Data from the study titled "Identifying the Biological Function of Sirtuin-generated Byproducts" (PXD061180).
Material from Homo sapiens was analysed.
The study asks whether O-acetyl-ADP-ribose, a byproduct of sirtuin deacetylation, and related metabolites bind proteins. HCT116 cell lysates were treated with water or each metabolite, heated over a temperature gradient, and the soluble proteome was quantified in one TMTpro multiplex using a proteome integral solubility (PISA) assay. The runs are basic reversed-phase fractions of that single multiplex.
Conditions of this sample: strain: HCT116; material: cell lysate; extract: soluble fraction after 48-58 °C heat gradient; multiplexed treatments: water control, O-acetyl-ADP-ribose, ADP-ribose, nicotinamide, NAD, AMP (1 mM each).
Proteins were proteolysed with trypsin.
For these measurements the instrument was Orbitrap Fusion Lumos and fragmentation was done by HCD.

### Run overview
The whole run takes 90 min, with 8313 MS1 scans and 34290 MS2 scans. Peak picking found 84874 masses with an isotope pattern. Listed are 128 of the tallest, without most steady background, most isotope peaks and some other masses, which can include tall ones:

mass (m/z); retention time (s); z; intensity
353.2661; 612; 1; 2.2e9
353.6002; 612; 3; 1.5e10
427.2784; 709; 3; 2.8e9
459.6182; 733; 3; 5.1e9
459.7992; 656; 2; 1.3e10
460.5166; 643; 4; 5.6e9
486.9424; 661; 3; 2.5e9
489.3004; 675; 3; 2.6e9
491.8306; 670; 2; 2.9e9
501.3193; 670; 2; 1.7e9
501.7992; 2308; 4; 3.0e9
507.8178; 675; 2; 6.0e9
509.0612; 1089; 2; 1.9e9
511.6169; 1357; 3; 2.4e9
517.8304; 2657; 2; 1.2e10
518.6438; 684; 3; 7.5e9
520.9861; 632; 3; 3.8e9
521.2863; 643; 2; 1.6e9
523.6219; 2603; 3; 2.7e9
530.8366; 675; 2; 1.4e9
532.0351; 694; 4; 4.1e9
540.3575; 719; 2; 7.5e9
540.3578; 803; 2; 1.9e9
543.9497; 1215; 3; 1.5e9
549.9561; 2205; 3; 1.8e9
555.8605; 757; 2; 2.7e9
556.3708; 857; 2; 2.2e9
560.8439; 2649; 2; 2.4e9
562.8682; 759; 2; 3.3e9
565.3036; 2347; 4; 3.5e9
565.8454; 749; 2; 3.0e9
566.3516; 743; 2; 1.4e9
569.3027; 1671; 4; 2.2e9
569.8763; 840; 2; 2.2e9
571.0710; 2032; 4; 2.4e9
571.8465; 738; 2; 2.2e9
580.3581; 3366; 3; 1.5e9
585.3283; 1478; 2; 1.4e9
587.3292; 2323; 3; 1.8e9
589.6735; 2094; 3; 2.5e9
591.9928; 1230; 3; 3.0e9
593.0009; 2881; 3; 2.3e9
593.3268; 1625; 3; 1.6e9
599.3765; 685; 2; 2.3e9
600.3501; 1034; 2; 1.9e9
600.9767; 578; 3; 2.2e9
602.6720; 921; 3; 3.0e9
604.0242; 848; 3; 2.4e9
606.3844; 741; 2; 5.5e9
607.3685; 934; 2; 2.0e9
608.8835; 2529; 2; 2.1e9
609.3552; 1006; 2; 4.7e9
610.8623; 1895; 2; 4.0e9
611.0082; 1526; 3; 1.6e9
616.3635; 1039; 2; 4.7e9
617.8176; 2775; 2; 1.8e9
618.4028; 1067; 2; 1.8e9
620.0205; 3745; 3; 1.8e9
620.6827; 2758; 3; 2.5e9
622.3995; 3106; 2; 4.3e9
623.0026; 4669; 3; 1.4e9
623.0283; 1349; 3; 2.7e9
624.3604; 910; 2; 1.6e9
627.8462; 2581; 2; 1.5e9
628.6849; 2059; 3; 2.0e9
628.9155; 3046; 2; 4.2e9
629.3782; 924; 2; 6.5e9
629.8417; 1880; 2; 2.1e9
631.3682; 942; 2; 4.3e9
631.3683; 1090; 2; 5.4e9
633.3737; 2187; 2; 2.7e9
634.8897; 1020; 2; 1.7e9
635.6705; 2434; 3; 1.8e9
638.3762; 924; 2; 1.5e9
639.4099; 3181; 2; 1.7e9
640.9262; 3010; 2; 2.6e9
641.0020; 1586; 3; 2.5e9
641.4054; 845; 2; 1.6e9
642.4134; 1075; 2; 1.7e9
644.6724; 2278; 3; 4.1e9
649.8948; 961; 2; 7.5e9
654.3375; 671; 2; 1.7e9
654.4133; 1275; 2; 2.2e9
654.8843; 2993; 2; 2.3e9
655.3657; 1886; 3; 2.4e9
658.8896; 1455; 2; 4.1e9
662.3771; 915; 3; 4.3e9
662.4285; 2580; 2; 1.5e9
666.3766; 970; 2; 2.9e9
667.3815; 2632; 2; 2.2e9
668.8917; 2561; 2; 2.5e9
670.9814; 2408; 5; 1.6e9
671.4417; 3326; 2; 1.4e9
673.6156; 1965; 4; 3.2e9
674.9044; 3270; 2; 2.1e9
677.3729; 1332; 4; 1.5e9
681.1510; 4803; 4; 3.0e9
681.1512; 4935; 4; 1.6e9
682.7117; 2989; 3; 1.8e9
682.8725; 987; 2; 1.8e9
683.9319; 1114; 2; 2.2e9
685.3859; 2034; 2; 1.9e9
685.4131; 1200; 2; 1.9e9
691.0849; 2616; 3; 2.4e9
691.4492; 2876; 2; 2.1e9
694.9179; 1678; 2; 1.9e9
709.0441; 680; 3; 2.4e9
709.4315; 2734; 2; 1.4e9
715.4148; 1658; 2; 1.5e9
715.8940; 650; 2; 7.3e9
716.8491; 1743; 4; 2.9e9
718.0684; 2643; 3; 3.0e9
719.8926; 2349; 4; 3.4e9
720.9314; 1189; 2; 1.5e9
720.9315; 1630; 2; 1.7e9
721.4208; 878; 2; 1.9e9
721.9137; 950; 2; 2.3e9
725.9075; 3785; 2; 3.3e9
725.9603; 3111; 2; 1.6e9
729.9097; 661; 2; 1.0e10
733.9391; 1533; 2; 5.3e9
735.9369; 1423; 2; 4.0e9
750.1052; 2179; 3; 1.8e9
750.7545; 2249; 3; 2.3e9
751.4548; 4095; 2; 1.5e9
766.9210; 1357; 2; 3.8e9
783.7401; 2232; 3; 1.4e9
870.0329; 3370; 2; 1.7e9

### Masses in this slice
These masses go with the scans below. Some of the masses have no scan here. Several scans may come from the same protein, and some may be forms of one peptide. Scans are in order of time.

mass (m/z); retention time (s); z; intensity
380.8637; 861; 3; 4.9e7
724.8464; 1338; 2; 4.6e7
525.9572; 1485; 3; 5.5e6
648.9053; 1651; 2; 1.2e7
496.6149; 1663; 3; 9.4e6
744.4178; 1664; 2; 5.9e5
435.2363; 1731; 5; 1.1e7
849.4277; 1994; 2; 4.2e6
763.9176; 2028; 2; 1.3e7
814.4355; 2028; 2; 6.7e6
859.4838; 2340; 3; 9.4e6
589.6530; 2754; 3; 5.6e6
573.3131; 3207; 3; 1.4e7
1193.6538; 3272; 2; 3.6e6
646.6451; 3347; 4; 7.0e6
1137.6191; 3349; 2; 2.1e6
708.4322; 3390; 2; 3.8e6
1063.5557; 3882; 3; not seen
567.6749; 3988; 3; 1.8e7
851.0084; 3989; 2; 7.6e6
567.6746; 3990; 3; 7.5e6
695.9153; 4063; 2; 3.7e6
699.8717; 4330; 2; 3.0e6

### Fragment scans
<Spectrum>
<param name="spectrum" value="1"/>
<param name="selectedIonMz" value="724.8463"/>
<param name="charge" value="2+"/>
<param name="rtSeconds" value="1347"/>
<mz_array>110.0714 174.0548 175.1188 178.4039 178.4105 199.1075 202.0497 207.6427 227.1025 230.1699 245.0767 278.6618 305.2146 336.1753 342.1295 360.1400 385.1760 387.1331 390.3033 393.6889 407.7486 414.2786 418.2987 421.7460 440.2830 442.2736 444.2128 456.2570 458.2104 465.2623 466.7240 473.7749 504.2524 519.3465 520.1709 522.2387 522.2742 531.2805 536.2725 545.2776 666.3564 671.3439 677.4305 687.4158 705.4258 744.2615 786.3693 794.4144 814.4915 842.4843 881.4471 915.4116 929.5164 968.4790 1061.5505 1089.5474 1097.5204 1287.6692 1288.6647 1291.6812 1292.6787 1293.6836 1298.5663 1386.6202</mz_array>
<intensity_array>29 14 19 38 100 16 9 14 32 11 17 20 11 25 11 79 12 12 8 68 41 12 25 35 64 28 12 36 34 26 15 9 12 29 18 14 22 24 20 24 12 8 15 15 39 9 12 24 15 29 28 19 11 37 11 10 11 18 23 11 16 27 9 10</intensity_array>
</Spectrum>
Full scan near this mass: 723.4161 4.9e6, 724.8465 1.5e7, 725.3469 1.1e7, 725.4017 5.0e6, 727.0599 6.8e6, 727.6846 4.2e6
Matches:
1. (tmtpro)-LTWHSC(cam)PED [98%]
Marked peaks: [(110.0714, "immonium H"), (245.0767, "y(2)-H2O+"), (305.2146, "tag ion"), (342.1295, "y(3)-H2O+"), (360.1400, "y(3)+"), (387.1331, "int(C(cam)PE)"), (390.3033, "a(1)+"), (418.2987, "b(1)+"), (421.7460, "b(4)++"), (456.2570, "b(5)-H2O++"), (465.2623, "b(5)++"), (519.3465, "b(2)+"), (520.1709, "y(4)+"), (536.2725, "b(6)-H2O++"), (545.2776, "b(6)++"), (677.4305, "a(3)+"), (687.4158, "b(3)-H2O+"), (705.4258, "b(3)+"), (744.2615, "y(6)+"), (814.4915, "a(4)+"), (842.4843, "b(4)+"), (929.5164, "b(5)+"), (1061.5505, "a(6)+"), (1089.5474, "b(6)+")]

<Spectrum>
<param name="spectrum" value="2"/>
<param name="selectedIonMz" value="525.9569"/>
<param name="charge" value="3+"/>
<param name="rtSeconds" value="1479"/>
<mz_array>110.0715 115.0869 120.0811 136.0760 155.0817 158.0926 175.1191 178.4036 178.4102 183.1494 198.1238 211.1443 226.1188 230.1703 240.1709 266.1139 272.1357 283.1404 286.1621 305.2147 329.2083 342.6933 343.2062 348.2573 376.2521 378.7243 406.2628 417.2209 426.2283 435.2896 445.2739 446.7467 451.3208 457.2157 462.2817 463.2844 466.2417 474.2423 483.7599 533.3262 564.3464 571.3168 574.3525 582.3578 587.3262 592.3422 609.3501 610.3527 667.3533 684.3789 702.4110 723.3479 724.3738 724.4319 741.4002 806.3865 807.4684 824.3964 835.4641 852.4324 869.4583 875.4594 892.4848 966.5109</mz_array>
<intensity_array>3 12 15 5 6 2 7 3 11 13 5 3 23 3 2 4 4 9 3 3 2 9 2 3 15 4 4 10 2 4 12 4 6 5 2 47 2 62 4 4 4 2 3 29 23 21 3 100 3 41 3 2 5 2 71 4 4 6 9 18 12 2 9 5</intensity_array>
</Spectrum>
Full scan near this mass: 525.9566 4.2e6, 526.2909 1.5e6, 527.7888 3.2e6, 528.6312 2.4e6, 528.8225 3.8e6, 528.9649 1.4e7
Matches:
1. (tmtpro)-ASFPQGPIGGANR [99%]
Marked peaks: [(120.0811, "immonium F"), (155.0817, "int(GP)"), (158.0926, "y(1)-NH3+"), (175.1191, "y(1)+"), (183.1494, "int(PI-CO)"), (198.1238, "int(PQ-CO)"), (211.1443, "int(PI)"), (226.1188, "int(PQ)"), (272.1357, "y(2)-NH3+"), (283.1404, "int(PQG)"), (305.2147, "tag ion"), (342.6933, "y(7)++"), (348.2573, "a(1)+"), (376.2521, "b(1)+"), (417.2209, "y(4)+"), (435.2896, "a(2)+"), (445.2739, "b(2)-H2O+"), (457.2157, "y(5)-NH3+"), (463.2844, "b(2)+"), (474.2423, "y(5)+"), (483.7599, "y(10)++"), (582.3578, "a(3)+"), (587.3262, "y(6)+"), (592.3422, "b(3)-H2O+"), (610.3527, "b(3)+"), (667.3533, "y(7)-NH3+"), (684.3789, "y(7)+"), (724.3738, "y(8)-NH3+"), (741.4002, "y(8)+"), (807.4684, "a(5)+"), (835.4641, "b(5)+"), (852.4324, "y(9)-NH3+"), (869.4583, "y(9)+"), (875.4594, "b(6)-NH3+"), (892.4848, "b(6)+"), (966.5109, "y(10)+")]

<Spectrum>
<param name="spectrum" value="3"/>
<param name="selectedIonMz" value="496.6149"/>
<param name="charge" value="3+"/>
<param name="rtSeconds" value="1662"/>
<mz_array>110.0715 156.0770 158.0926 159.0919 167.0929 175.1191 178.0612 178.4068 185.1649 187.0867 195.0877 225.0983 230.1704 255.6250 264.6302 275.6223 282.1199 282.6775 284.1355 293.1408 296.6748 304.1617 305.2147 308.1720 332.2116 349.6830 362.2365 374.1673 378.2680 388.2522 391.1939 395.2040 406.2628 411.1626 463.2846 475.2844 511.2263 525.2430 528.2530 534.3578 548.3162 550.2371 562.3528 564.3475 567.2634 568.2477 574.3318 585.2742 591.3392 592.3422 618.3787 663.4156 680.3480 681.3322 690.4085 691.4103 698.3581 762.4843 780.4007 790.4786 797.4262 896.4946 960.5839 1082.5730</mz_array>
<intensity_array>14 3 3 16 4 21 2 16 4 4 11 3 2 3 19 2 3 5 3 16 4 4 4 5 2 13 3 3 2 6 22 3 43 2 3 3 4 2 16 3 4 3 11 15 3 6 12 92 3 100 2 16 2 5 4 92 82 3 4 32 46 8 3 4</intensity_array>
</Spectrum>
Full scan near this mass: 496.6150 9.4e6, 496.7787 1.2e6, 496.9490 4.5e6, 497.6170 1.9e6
Matches:
1. (tmtpro)-TWVVLGHSER [99%]
Marked peaks: [(110.0715, "immonium H"), (158.0926, "y(1)-NH3+"), (159.0919, "immonium W"), (167.0929, "int(GH-CO)"), (175.1191, "y(1)+"), (195.0877, "int(GH)"), (225.0983, "int(HS)"), (255.6250, "y(4)-H2O++"), (264.6302, "y(4)++"), (282.1199, "int(GHS)"), (284.1355, "y(5)-H2O++"), (293.1408, "y(5)++"), (304.1617, "y(2)+"), (305.2147, "tag ion"), (308.1720, "int(LGH)"), (349.6830, "y(6)++"), (374.1673, "y(3)-NH3+"), (378.2680, "a(1)+"), (391.1939, "y(3)+"), (395.2040, "int(LGHS)"), (406.2628, "b(1)+"), (411.1626, "int(GHSE)"), (511.2263, "y(4)-NH3+"), (528.2530, "y(4)+"), (564.3475, "a(2)+"), (567.2634, "y(5)-H2O+"), (568.2477, "y(5)-NH3+"), (574.3318, "b(2)-H2O+"), (585.2742, "y(5)+"), (592.3422, "b(2)+"), (663.4156, "a(3)+"), (680.3480, "y(6)-H2O+"), (681.3322, "y(6)-NH3+"), (691.4103, "b(3)+"), (698.3581, "y(6)+"), (762.4843, "a(4)+"), (780.4007, "y(7)-NH3+"), (790.4786, "b(4)+"), (797.4262, "y(7)+"), (896.4946, "y(8)+"), (960.5839, "b(6)+"), (1082.5730, "y(9)+")]

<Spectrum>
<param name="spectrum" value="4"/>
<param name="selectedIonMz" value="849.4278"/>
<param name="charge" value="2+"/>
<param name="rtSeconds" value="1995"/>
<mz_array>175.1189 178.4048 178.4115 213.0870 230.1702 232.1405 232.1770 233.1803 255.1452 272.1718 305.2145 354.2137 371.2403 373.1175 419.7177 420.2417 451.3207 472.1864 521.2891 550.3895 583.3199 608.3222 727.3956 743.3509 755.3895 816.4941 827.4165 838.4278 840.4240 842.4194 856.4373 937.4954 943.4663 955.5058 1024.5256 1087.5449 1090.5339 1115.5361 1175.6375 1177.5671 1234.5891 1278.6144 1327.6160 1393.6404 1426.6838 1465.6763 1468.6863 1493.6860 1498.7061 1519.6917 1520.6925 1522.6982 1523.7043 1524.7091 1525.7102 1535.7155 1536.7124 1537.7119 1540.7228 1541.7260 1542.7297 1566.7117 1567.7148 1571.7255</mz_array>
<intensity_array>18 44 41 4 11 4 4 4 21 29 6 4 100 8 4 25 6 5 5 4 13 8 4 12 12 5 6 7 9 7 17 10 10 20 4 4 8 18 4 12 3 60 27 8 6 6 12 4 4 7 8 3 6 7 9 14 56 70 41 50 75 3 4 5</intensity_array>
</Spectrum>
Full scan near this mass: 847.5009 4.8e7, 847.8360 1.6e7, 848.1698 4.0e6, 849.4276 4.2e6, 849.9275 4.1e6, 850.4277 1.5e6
Matches:
1. (tmtpro)-DTSFTVC(cam)PDVPR [99%]
Marked peaks: [(175.1189, "y(1)+"), (213.0870, "int(PD)"), (255.1452, "y(2)-NH3+"), (272.1718, "y(2)+"), (305.2145, "tag ion"), (354.2137, "y(3)-NH3+"), (371.2403, "y(3)+"), (373.1175, "int(C(cam)PD)"), (420.2417, "b(1)+"), (472.1864, "int(VC(cam)PD)"), (521.2891, "b(2)+"), (583.3199, "y(5)+"), (608.3222, "b(3)+"), (727.3956, "a(4)+"), (743.3509, "y(6)+"), (755.3895, "b(4)+"), (838.4278, "b(5)-H2O+"), (840.4240, "p-H2O++"), (842.4194, "y(7)+"), (856.4373, "b(5)+"), (937.4954, "b(6)-H2O+"), (943.4663, "y(8)+"), (955.5058, "b(6)+"), (1087.5449, "a(7)+"), (1090.5339, "y(9)+"), (1115.5361, "b(7)+"), (1177.5671, "y(10)+"), (1278.6144, "y(11)+"), (1327.6160, "b(9)+"), (1426.6838, "b(10)+")]

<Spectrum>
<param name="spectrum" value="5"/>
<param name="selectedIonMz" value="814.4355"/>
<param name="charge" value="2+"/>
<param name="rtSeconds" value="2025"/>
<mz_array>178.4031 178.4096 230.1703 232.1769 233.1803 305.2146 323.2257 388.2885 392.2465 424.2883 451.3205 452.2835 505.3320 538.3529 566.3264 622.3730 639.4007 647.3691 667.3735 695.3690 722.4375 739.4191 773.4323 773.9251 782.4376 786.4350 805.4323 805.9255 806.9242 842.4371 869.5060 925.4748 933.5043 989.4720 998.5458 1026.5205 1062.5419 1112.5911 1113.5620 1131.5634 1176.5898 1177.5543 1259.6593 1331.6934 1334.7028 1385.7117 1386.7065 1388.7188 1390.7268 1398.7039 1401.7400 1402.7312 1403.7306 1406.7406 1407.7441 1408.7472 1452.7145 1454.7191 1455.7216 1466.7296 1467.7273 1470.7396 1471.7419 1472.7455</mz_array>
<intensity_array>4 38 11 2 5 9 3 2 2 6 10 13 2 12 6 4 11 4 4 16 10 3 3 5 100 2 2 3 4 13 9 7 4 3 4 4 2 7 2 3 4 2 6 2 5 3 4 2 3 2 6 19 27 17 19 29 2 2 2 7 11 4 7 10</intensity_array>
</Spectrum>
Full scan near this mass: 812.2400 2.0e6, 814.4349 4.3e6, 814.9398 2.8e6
Matches:
1. (tmtpro)-FNEFM(ox)TSK(tmtpro) [99%]
Marked peaks: [(305.2146, "tag ion"), (424.2883, "a(1)+"), (451.3205, "y(1)+"), (452.2835, "b(1)+"), (538.3529, "y(2)+"), (566.3264, "b(2)+"), (622.3730, "y(3)-NH3+"), (639.4007, "y(3)+"), (667.3735, "a(3)+"), (695.3690, "b(3)+"), (722.4375, "y(4)-CH4SO+"), (782.4376, "p-CH4SO++"), (786.4350, "y(4)+"), (805.4323, "p-H2O++"), (805.9255, "p-NH3++"), (842.4371, "b(4)+"), (869.5060, "y(5)-CH4SO+"), (925.4748, "b(5)-CH4SO+"), (933.5043, "y(5)+"), (989.4720, "b(5)+"), (998.5458, "y(6)-CH4SO+"), (1026.5205, "b(6)-CH4SO+"), (1062.5419, "y(6)+"), (1112.5911, "y(7)-CH4SO+"), (1113.5620, "b(7)-CH4SO+"), (1176.5898, "y(7)+"), (1177.5543, "b(7)+")]

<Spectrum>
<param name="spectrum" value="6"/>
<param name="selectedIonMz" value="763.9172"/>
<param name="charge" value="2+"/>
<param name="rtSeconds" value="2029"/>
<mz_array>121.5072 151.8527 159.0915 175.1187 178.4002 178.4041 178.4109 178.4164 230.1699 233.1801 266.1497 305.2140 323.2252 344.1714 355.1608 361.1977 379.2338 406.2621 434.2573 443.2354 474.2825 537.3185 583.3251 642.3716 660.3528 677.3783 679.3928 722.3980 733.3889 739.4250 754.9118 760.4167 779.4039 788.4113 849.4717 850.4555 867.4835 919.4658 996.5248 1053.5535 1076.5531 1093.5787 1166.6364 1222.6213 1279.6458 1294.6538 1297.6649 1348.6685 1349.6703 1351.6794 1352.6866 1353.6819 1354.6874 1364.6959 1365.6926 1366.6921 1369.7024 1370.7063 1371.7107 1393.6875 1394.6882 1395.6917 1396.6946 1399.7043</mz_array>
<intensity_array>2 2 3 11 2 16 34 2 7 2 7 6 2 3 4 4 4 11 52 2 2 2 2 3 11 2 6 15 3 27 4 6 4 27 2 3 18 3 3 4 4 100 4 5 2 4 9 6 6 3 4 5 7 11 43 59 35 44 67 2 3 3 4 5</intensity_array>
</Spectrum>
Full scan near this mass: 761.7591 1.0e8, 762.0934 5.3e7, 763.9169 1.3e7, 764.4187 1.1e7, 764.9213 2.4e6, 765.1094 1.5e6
Matches:
1. (tmtpro)-EPEQPPALWR [99%]
Marked peaks: [(159.0915, "immonium W"), (175.1187, "y(1)+"), (266.1497, "int(PPA)"), (305.2140, "tag ion"), (344.1714, "y(2)-NH3+"), (355.1608, "int(PEQ)"), (361.1977, "y(2)+"), (379.2338, "int(PPAL)"), (406.2621, "a(1)+"), (434.2573, "b(1)+"), (474.2825, "y(3)+"), (642.3716, "y(5)+"), (660.3528, "b(3)+"), (722.3980, "y(6)-NH3+"), (739.4250, "y(6)+"), (754.9118, "p-H2O++"), (760.4167, "a(4)+"), (788.4113, "b(4)+"), (850.4555, "y(7)-NH3+"), (867.4835, "y(7)+"), (996.5248, "y(8)+"), (1053.5535, "b(7)+"), (1076.5531, "y(9)-NH3+"), (1093.5787, "y(9)+"), (1166.6364, "b(8)+")]

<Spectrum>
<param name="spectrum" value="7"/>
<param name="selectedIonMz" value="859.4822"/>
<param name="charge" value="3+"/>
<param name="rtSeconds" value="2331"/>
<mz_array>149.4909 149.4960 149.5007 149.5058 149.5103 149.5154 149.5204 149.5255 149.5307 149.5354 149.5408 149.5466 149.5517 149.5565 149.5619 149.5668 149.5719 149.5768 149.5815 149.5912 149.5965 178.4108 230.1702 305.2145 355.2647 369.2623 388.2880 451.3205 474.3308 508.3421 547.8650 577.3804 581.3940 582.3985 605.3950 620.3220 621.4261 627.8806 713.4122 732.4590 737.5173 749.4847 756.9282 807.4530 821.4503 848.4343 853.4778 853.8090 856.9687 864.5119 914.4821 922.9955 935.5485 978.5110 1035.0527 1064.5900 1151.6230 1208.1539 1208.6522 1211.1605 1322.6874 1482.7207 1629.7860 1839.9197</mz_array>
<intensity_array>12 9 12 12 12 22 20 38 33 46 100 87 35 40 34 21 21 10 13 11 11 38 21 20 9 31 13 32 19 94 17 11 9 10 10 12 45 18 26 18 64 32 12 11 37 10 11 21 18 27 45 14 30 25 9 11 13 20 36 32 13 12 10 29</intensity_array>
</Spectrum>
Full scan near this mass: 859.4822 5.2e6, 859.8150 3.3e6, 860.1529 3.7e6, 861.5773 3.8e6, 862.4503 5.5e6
Matches:
1. (tmtpro)-K(tmtpro)PLFC(cam)GNSEADQLGK(tmtpro) [99%]
Marked peaks: [(305.2145, "tag ion"), (369.2623, "b(1)++"), (451.3205, "y(1)+"), (474.3308, "b(3)++"), (508.3421, "y(2)+"), (547.8650, "b(4)++"), (621.4261, "y(3)+"), (627.8806, "b(5)++"), (713.4122, "b(7)++"), (732.4590, "y(4)-NH3+"), (737.5173, "b(1)+"), (749.4847, "y(4)+"), (756.9282, "b(8)++"), (821.4503, "b(9)++"), (853.4778, "p-H2O+++"), (853.8090, "p-NH3+++"), (856.9687, "b(10)++"), (864.5119, "y(5)+"), (914.4821, "b(11)++"), (935.5485, "y(6)+"), (978.5110, "b(12)++"), (1035.0527, "b(13)++"), (1064.5900, "y(7)+"), (1151.6230, "y(8)+"), (1322.6874, "y(10)+"), (1482.7207, "y(11)+"), (1629.7860, "y(12)+"), (1839.9197, "y(14)+")]

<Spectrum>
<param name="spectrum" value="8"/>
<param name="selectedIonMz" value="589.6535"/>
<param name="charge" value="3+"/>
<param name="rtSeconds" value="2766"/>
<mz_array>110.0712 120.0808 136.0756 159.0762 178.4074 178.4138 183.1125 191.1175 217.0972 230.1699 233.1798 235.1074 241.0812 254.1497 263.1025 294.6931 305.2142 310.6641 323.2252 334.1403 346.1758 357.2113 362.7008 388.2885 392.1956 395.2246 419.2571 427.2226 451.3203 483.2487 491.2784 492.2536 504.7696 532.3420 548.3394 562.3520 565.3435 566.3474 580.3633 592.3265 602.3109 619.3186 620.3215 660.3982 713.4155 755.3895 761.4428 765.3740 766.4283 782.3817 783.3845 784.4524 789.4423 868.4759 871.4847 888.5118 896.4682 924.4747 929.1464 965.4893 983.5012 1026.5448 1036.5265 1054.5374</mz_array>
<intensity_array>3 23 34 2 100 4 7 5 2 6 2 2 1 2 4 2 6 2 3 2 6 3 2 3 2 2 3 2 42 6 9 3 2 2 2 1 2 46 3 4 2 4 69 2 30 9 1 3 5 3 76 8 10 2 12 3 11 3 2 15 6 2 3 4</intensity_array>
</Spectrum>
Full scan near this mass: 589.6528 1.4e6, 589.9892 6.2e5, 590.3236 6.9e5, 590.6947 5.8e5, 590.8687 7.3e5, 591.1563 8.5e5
Matches:
1. (tmtpro)-GEEYLSAFDK(tmtpro) [99%]
Marked peaks: [(120.0808, "immonium F"), (136.0756, "immonium Y"), (159.0762, "int(SA)"), (235.1074, "int(FD-CO)"), (263.1025, "int(FD)"), (305.2142, "tag ion"), (334.1403, "int(AFD)"), (357.2113, "y(3)++"), (451.3203, "y(1)+"), (491.2784, "b(2)+"), (548.3394, "y(2)-H2O+"), (566.3474, "y(2)+"), (592.3265, "a(3)+"), (602.3109, "b(3)-H2O+"), (620.3215, "b(3)+"), (713.4155, "y(3)+"), (755.3895, "a(4)+"), (765.3740, "b(4)-H2O+"), (783.3845, "b(4)+"), (784.4524, "y(4)+"), (868.4759, "a(5)+"), (871.4847, "y(5)+"), (896.4682, "b(5)+"), (965.4893, "b(6)-H2O+"), (983.5012, "b(6)+"), (1026.5448, "a(7)+"), (1036.5265, "b(7)-H2O+"), (1054.5374, "b(7)+")]

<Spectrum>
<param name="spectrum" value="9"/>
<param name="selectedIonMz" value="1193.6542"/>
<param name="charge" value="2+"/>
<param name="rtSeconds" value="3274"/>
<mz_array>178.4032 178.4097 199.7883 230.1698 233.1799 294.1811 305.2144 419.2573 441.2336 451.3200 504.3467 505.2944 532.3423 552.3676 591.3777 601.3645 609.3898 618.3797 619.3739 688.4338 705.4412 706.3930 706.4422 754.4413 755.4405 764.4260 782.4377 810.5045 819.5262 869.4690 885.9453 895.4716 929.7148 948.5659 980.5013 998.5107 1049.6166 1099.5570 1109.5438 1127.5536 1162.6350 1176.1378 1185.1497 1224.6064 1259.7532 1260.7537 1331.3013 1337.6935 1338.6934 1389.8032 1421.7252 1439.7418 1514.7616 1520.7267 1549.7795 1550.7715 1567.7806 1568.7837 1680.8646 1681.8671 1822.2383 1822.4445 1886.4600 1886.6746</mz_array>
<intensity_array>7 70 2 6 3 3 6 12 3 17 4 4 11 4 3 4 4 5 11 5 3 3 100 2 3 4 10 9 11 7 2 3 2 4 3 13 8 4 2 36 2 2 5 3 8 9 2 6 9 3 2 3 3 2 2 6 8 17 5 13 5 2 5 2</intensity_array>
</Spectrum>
Matches:
1. (tmtpro)-NLSYSEEPITEIPGTK(tmtpro) [99%]
Marked peaks: [(305.2144, "tag ion"), (419.2573, "b(1)+"), (441.2336, "int(EPIT)"), (451.3200, "y(1)+"), (504.3467, "a(2)+"), (532.3423, "b(2)+"), (552.3676, "y(2)+"), (591.3777, "a(3)+"), (601.3645, "b(3)-H2O+"), (609.3898, "y(3)+"), (619.3739, "b(3)+"), (688.4338, "y(4)-H2O+"), (706.4422, "y(4)+"), (754.4413, "a(4)+"), (764.4260, "b(4)-H2O+"), (782.4377, "b(4)+"), (819.5262, "y(5)+"), (869.4690, "b(5)+"), (948.5659, "y(6)+"), (980.5013, "b(6)-H2O+"), (998.5107, "b(6)+"), (1049.6166, "y(7)+"), (1099.5570, "a(7)+"), (1109.5438, "b(7)-H2O+"), (1127.5536, "b(7)+"), (1185.1497, "p-NH3++"), (1224.6064, "b(8)+"), (1259.7532, "y(9)+"), (1260.7537, "y(9)+ isotope"), (1337.6935, "b(9)+"), (1338.6934, "b(9)+ isotope"), (1549.7795, "b(11)-H2O+"), (1567.7806, "b(11)+"), (1680.8646, "b(12)+")]

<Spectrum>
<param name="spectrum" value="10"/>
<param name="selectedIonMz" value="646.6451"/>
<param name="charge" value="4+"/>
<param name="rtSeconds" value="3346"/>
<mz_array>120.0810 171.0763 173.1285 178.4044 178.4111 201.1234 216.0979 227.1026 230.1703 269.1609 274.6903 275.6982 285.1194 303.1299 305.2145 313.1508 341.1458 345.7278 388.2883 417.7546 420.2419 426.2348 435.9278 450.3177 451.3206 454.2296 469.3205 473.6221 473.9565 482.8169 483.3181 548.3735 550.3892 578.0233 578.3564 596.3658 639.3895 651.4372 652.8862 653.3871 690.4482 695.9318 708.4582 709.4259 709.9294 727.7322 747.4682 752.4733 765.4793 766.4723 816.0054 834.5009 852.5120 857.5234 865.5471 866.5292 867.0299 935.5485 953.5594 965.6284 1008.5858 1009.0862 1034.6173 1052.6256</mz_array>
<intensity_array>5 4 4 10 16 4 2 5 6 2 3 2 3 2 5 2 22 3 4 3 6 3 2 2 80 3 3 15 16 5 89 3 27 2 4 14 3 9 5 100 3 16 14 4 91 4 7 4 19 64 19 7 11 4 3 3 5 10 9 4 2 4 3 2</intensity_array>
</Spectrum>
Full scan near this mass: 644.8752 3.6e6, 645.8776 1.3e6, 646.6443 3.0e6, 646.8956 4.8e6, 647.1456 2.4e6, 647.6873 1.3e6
Matches:
1. (tmtpro)-DLK(tmtpro)PENILVTSGGTVK(tmtpro) [99%]
Marked peaks: [(173.1285, "int(VT-CO)"), (201.1234, "int(VT)"), (216.0979, "int(GGT)"), (227.1026, "int(PE)"), (275.6982, "y(2)++"), (303.1299, "int(TSGG)"), (305.2145, "tag ion"), (341.1458, "int(PEN)"), (345.7278, "y(4)-H2O++"), (417.7546, "y(6)-H2O++"), (420.2419, "b(1)+"), (451.3206, "y(1)+"), (454.2296, "int(PENI)"), (483.3181, "b(3)++"), (550.3892, "y(2)+"), (596.3658, "b(5)++"), (651.4372, "y(3)+"), (653.3871, "b(6)++"), (690.4482, "y(4)-H2O+"), (708.4582, "y(4)+"), (709.9294, "b(7)++"), (747.4682, "y(5)-H2O+"), (765.4793, "y(5)+"), (766.4723, "b(8)++"), (816.0054, "b(9)++"), (834.5009, "y(6)-H2O+"), (852.5120, "y(6)+"), (857.5234, "b(10)-H2O++"), (866.5292, "b(10)++"), (867.0299, "b(10)++ isotope"), (935.5485, "y(7)-H2O+"), (953.5594, "y(7)+"), (965.6284, "b(3)+"), (1008.5858, "b(14)-H2O++"), (1009.0862, "b(14)-NH3++"), (1034.6173, "y(8)-H2O+"), (1052.6256, "y(8)+")]

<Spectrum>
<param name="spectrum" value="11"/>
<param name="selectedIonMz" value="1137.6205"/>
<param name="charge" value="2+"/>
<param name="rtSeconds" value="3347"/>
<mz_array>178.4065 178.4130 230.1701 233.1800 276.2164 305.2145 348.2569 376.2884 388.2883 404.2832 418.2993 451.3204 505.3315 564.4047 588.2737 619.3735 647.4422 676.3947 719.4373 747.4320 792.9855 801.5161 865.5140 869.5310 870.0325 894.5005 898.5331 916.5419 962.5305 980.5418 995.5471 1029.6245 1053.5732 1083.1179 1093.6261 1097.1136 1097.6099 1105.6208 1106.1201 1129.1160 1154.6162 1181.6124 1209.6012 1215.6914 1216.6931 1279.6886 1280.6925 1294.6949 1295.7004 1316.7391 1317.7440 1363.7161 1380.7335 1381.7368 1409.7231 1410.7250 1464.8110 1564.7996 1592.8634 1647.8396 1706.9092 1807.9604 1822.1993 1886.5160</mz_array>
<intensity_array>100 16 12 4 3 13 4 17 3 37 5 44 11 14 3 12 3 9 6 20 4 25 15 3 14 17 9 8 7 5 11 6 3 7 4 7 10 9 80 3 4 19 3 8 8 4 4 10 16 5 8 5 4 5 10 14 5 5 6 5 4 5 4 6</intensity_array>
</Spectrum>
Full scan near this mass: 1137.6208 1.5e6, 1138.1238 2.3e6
Matches:
1. (tmtpro)-VTNGAFTGEIS(fo)PGM(ox)IK(tmtpro) [70%]
2. (tmtpro)-VTNGAFTGEIS(fo)P(ox)GMIK(tmtpro) [20%]
Positional isomers that this scan does not fully resolve.
Marked peaks for the leading candidate: [(305.2145, "tag ion"), (376.2884, "a(1)+"), (404.2832, "b(1)+"), (451.3204, "y(1)+"), (505.3315, "b(2)+"), (564.4047, "y(2)+"), (619.3735, "b(3)+"), (647.4422, "y(3)-CH4SO+"), (676.3947, "b(4)+"), (719.4373, "a(5)+"), (747.4320, "b(5)+"), (801.5161, "y(5)-CH4SO+"), (865.5140, "y(5)+"), (894.5005, "b(6)+"), (916.5419, "y(6)-CH4SO+"), (962.5305, "y(6)-H2O+"), (980.5418, "y(6)+"), (995.5471, "b(7)+"), (1029.6245, "y(7)-CH4SO+"), (1093.6261, "y(7)+"), (1105.6208, "p-CH4SO++"), (1181.6124, "b(9)+"), (1215.6914, "y(9)-CH4SO+"), (1216.6931, "y(9)-CH4SO+ isotope"), (1279.6886, "y(9)+"), (1280.6925, "y(9)+ isotope"), (1294.6949, "b(10)+"), (1295.7004, "b(10)+ isotope"), (1316.7391, "y(10)-CH4SO+"), (1363.7161, "y(10)-NH3+"), (1380.7335, "y(10)+"), (1381.7368, "a(11)+"), (1409.7231, "b(11)+"), (1410.7250, "b(11)+ isotope")]

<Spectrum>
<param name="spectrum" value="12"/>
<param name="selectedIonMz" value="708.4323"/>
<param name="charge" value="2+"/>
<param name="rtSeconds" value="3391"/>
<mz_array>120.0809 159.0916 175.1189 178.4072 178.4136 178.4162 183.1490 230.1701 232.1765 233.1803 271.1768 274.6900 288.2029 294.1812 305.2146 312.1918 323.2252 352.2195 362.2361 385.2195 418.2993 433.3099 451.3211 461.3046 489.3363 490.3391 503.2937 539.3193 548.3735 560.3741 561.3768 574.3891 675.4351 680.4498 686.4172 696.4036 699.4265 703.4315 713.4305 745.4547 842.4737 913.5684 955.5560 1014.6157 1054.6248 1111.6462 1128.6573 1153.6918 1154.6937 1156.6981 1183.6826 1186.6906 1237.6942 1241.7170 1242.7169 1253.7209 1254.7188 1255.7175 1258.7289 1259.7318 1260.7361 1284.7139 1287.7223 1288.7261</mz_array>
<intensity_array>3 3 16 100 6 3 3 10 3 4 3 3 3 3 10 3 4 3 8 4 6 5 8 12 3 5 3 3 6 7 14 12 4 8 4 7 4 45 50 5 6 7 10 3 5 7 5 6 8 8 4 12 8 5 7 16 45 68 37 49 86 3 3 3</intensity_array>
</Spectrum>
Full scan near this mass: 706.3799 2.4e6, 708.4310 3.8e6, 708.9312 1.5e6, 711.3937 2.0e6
Matches:
1. (tmtpro)-GVLEPLTNLR [99%]
Marked peaks: [(175.1189, "y(1)+"), (271.1768, "y(2)-NH3+"), (288.2029, "y(2)+"), (294.1812, "int(PLT-H2O)"), (305.2146, "tag ion"), (312.1918, "int(PLT)"), (362.2361, "b(1)+"), (385.2195, "y(3)-NH3+"), (433.3099, "a(2)+"), (461.3046, "b(2)+"), (503.2937, "y(4)+"), (539.3193, "int(PLTNL)"), (574.3891, "b(3)+"), (675.4351, "a(4)+"), (696.4036, "y(6)-NH3+"), (699.4265, "p-H2O++"), (703.4315, "b(4)+"), (713.4305, "y(6)+"), (842.4737, "y(7)+"), (913.5684, "b(6)+"), (955.5560, "y(8)+"), (1014.6157, "b(7)+"), (1054.6248, "y(9)+"), (1128.6573, "b(8)+")]

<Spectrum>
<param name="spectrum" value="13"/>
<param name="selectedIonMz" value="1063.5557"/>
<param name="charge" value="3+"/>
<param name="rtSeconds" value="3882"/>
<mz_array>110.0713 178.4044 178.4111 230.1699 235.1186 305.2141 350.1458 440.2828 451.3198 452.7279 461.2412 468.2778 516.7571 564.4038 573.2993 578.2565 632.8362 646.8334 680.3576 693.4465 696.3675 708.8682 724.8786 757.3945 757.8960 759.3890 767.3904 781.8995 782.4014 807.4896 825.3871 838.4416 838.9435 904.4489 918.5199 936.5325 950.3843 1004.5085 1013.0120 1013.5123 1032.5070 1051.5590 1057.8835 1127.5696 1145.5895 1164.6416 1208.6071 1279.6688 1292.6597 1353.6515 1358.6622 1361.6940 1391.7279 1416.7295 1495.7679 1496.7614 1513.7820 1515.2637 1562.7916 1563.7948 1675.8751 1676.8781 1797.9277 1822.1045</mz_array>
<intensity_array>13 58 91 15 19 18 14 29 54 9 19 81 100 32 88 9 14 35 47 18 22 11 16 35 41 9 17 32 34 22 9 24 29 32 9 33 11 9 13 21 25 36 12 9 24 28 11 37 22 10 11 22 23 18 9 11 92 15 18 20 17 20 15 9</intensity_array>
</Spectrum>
Matches:
1. (tmtpro)-YPDSHQLFVGNLPHDIDENELK(tmtpro) [99%]
Marked peaks: [(110.0713, "immonium H"), (235.1186, "int(PH)"), (305.2141, "tag ion"), (350.1458, "int(PHD)"), (440.2828, "a(1)+"), (451.3198, "y(1)+"), (452.7279, "b(5)++"), (468.2778, "b(1)+"), (516.7571, "b(6)++"), (564.4038, "y(2)+"), (573.2993, "b(7)++"), (578.2565, "int(PHDID)"), (646.8334, "b(8)++"), (680.3576, "b(3)+"), (693.4465, "y(3)+"), (696.3675, "b(9)++"), (708.8682, "y(9)++"), (724.8786, "b(10)++"), (757.3945, "y(10)++"), (757.8960, "y(10)++ isotope"), (767.3904, "b(4)+"), (781.8995, "b(11)++"), (782.4014, "b(11)++ isotope"), (807.4896, "y(4)+"), (838.4416, "b(12)++"), (838.9435, "b(12)++ isotope"), (904.4489, "b(5)+"), (918.5199, "y(5)-H2O+"), (936.5325, "y(5)+"), (1004.5085, "a(6)+"), (1013.0120, "b(15)++"), (1013.5123, "b(15)++ isotope"), (1032.5070, "b(6)+"), (1051.5590, "y(6)+"), (1057.8835, "p-NH3+++"), (1145.5895, "b(7)+"), (1164.6416, "y(7)+"), (1279.6688, "y(8)+"), (1292.6597, "b(8)+"), (1391.7279, "b(9)+"), (1416.7295, "y(9)+"), (1495.7679, "y(10)-H2O+"), (1496.7614, "y(10)-NH3+"), (1513.7820, "y(10)+"), (1562.7916, "b(11)+"), (1563.7948, "b(11)+ isotope"), (1675.8751, "b(12)+"), (1676.8781, "b(12)+ isotope"), (1797.9277, "y(13)+")]

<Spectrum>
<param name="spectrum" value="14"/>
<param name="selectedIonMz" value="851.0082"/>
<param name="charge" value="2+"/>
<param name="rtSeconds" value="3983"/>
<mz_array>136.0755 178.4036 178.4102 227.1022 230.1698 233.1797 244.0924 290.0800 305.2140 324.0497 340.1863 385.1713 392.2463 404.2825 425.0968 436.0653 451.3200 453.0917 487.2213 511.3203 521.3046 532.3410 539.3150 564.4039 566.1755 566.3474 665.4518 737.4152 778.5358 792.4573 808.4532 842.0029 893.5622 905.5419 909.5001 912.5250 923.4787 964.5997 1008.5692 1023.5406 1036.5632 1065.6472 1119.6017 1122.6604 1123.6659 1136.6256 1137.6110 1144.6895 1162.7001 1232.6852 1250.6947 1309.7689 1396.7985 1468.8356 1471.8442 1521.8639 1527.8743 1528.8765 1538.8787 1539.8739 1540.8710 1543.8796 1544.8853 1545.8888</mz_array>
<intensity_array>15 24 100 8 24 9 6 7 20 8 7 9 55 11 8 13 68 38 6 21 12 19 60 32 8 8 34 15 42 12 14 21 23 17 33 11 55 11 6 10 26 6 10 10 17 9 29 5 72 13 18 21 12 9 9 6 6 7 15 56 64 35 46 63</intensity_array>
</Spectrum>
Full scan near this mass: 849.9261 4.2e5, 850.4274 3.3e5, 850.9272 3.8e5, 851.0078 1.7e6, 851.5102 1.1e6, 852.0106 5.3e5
Matches:
1. (tmtpro)-SFPTADLTLK(tmtpro) [99%]
Marked peaks: [(305.2140, "tag ion"), (385.1713, "int(PTAD)"), (392.2463, "b(1)+"), (451.3200, "y(1)+"), (511.3203, "a(2)+"), (521.3046, "b(2)-H2O+"), (539.3150, "b(2)+"), (564.4039, "y(2)+"), (665.4518, "y(3)+"), (737.4152, "b(4)+"), (778.5358, "y(4)+"), (808.4532, "b(5)+"), (842.0029, "p-H2O++"), (893.5622, "y(5)+"), (923.4787, "b(6)+"), (964.5997, "y(6)+"), (1008.5692, "a(7)+"), (1036.5632, "b(7)+"), (1065.6472, "y(7)+"), (1119.6017, "b(8)-H2O+"), (1137.6110, "b(8)+"), (1144.6895, "y(8)-H2O+"), (1162.7001, "y(8)+"), (1232.6852, "b(9)-H2O+"), (1250.6947, "b(9)+"), (1309.7689, "y(9)+")]

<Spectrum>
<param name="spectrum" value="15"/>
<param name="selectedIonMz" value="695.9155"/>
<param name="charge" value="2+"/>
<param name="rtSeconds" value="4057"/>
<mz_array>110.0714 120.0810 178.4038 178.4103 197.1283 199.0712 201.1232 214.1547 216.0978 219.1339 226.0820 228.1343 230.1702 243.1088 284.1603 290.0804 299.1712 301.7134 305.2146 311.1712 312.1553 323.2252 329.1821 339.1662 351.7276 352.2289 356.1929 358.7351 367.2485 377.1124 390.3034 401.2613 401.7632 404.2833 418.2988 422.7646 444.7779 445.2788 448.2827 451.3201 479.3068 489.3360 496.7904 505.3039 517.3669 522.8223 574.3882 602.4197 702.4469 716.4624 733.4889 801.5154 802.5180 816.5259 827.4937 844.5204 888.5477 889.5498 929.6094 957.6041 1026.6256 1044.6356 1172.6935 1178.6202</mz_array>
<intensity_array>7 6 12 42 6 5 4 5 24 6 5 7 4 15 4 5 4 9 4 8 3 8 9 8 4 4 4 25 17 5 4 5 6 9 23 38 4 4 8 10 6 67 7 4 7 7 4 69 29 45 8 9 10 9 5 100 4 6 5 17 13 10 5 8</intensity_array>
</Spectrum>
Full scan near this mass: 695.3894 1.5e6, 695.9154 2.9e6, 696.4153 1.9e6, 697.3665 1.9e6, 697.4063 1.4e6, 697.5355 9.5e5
Matches:
1. (tmtpro)-LALNQISQIS [99%]
Marked peaks: [(201.1232, "y(2)-H2O+"), (216.0978, "int(SQ)"), (219.1339, "y(2)+"), (228.1343, "int(LN)"), (243.1088, "int(NQ)"), (299.1712, "int(ALN)"), (305.2146, "tag ion"), (329.1821, "y(3)-H2O+"), (356.1929, "int(LNQ)"), (390.3034, "a(1)+"), (418.2988, "b(1)+"), (489.3360, "b(2)+"), (602.4197, "b(3)+"), (716.4624, "b(4)+"), (816.5259, "a(5)+"), (827.4937, "b(5)-NH3+"), (844.5204, "b(5)+"), (929.6094, "a(6)+"), (957.6041, "b(6)+"), (1026.6256, "b(7)-H2O+"), (1044.6356, "b(7)+"), (1172.6935, "b(8)+")]

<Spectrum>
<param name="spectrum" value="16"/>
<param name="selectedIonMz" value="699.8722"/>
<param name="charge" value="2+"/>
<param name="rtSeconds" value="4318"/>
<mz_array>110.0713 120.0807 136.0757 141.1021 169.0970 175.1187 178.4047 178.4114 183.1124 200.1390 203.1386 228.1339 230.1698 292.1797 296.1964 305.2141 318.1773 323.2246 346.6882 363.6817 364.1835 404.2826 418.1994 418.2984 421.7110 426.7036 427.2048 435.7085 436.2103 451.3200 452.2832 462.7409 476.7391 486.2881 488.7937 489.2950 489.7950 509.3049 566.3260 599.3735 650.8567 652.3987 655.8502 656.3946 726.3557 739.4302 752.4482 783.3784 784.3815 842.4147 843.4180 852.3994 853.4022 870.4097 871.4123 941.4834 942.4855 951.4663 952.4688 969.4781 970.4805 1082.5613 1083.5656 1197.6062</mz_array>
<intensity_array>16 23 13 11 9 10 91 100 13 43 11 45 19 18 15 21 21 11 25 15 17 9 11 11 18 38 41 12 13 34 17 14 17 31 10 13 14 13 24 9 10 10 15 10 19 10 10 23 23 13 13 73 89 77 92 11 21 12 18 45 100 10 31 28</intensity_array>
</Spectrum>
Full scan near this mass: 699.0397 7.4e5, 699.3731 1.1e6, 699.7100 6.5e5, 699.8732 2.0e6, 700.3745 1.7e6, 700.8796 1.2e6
Matches:
1. (tmtpro)-FGGC(cam)GSVLNIA [99%]
Marked peaks: [(120.0807, "immonium F"), (203.1386, "y(2)+"), (305.2141, "tag ion"), (452.2832, "b(1)+"), (509.3049, "b(2)+"), (566.3260, "b(3)+"), (726.3557, "b(4)+"), (783.3784, "b(5)+"), (784.3815, "b(5)+ isotope"), (842.4147, "a(6)+"), (843.4180, "a(6)+ isotope"), (852.3994, "b(6)-H2O+"), (870.4097, "b(6)+"), (941.4834, "a(7)+"), (951.4663, "b(7)-H2O+"), (969.4781, "b(7)+"), (1082.5613, "b(8)+")]

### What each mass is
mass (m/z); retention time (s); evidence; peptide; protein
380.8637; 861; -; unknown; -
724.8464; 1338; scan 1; (tmtpro)-LTWHSC(cam)PED; CBX3
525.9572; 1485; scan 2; (tmtpro)-ASFPQGPIGGANR; LYPLA1
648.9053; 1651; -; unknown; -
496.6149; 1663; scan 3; (tmtpro)-TWVVLGHSER; TPI1
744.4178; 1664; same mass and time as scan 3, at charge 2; (tmtpro)-TWVVLGHSER; TPI1
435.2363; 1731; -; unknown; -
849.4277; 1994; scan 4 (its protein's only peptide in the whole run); (tmtpro)-DTSFTVC(cam)PDVPR; CDC25C (rests on one peptide)
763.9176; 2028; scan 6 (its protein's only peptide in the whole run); (tmtpro)-EPEQPPALWR; LPCAT1 (rests on one peptide)
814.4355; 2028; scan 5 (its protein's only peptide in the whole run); (tmtpro)-FNEFM(ox)TSK(tmtpro); FNBP1 (rests on one peptide)
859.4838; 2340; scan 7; (tmtpro)-K(tmtpro)PLFC(cam)GNSEADQLGK(tmtpro); CDK4
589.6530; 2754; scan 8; (tmtpro)-GEEYLSAFDK(tmtpro); PRRC2B
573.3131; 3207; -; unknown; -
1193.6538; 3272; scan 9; (tmtpro)-NLSYSEEPITEIPGTK(tmtpro); TPMT
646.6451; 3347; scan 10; (tmtpro)-DLK(tmtpro)PENILVTSGGTVK(tmtpro); CDK4
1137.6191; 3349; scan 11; (tmtpro)-VTNGAFTGEIS(fo)PGM(ox)IK(tmtpro) (site uncertain); TPI1
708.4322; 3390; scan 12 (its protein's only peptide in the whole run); (tmtpro)-GVLEPLTNLR; TANC1 (rests on one peptide)
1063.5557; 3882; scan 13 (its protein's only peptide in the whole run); (tmtpro)-YPDSHQLFVGNLPHDIDENELK(tmtpro); G3BP2 (rests on one peptide)
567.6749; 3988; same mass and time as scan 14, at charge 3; (tmtpro)-SFPTADLTLK(tmtpro); PRRC2B
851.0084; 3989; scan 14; (tmtpro)-SFPTADLTLK(tmtpro); PRRC2B
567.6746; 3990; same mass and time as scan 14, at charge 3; (tmtpro)-SFPTADLTLK(tmtpro); PRRC2B
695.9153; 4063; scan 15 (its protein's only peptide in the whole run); (tmtpro)-LALNQISQIS; MRRF (rests on one peptide)
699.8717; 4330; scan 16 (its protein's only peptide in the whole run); (tmtpro)-FGGC(cam)GSVLNIA; ADAT2 (rests on one peptide)

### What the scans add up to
- Scans 3 and 11: 2 peptides of Triosephosphate isomerase (TPI1, P60174). These scans cover residues 70-85 and 90-99 of its 249 residues.
- Scans 7 and 10: 2 peptides of Cyclin-dependent kinase 4 (CDK4, P11802). These scans cover residues 140-155 and 211-225 of its 303 residues.
- Scans 8 and 14: 2 peptides of Protein PRRC2B (PRRC2B, Q5JSZ5). These scans cover residues 801-810 and 1846-1855 of its 2229 residues.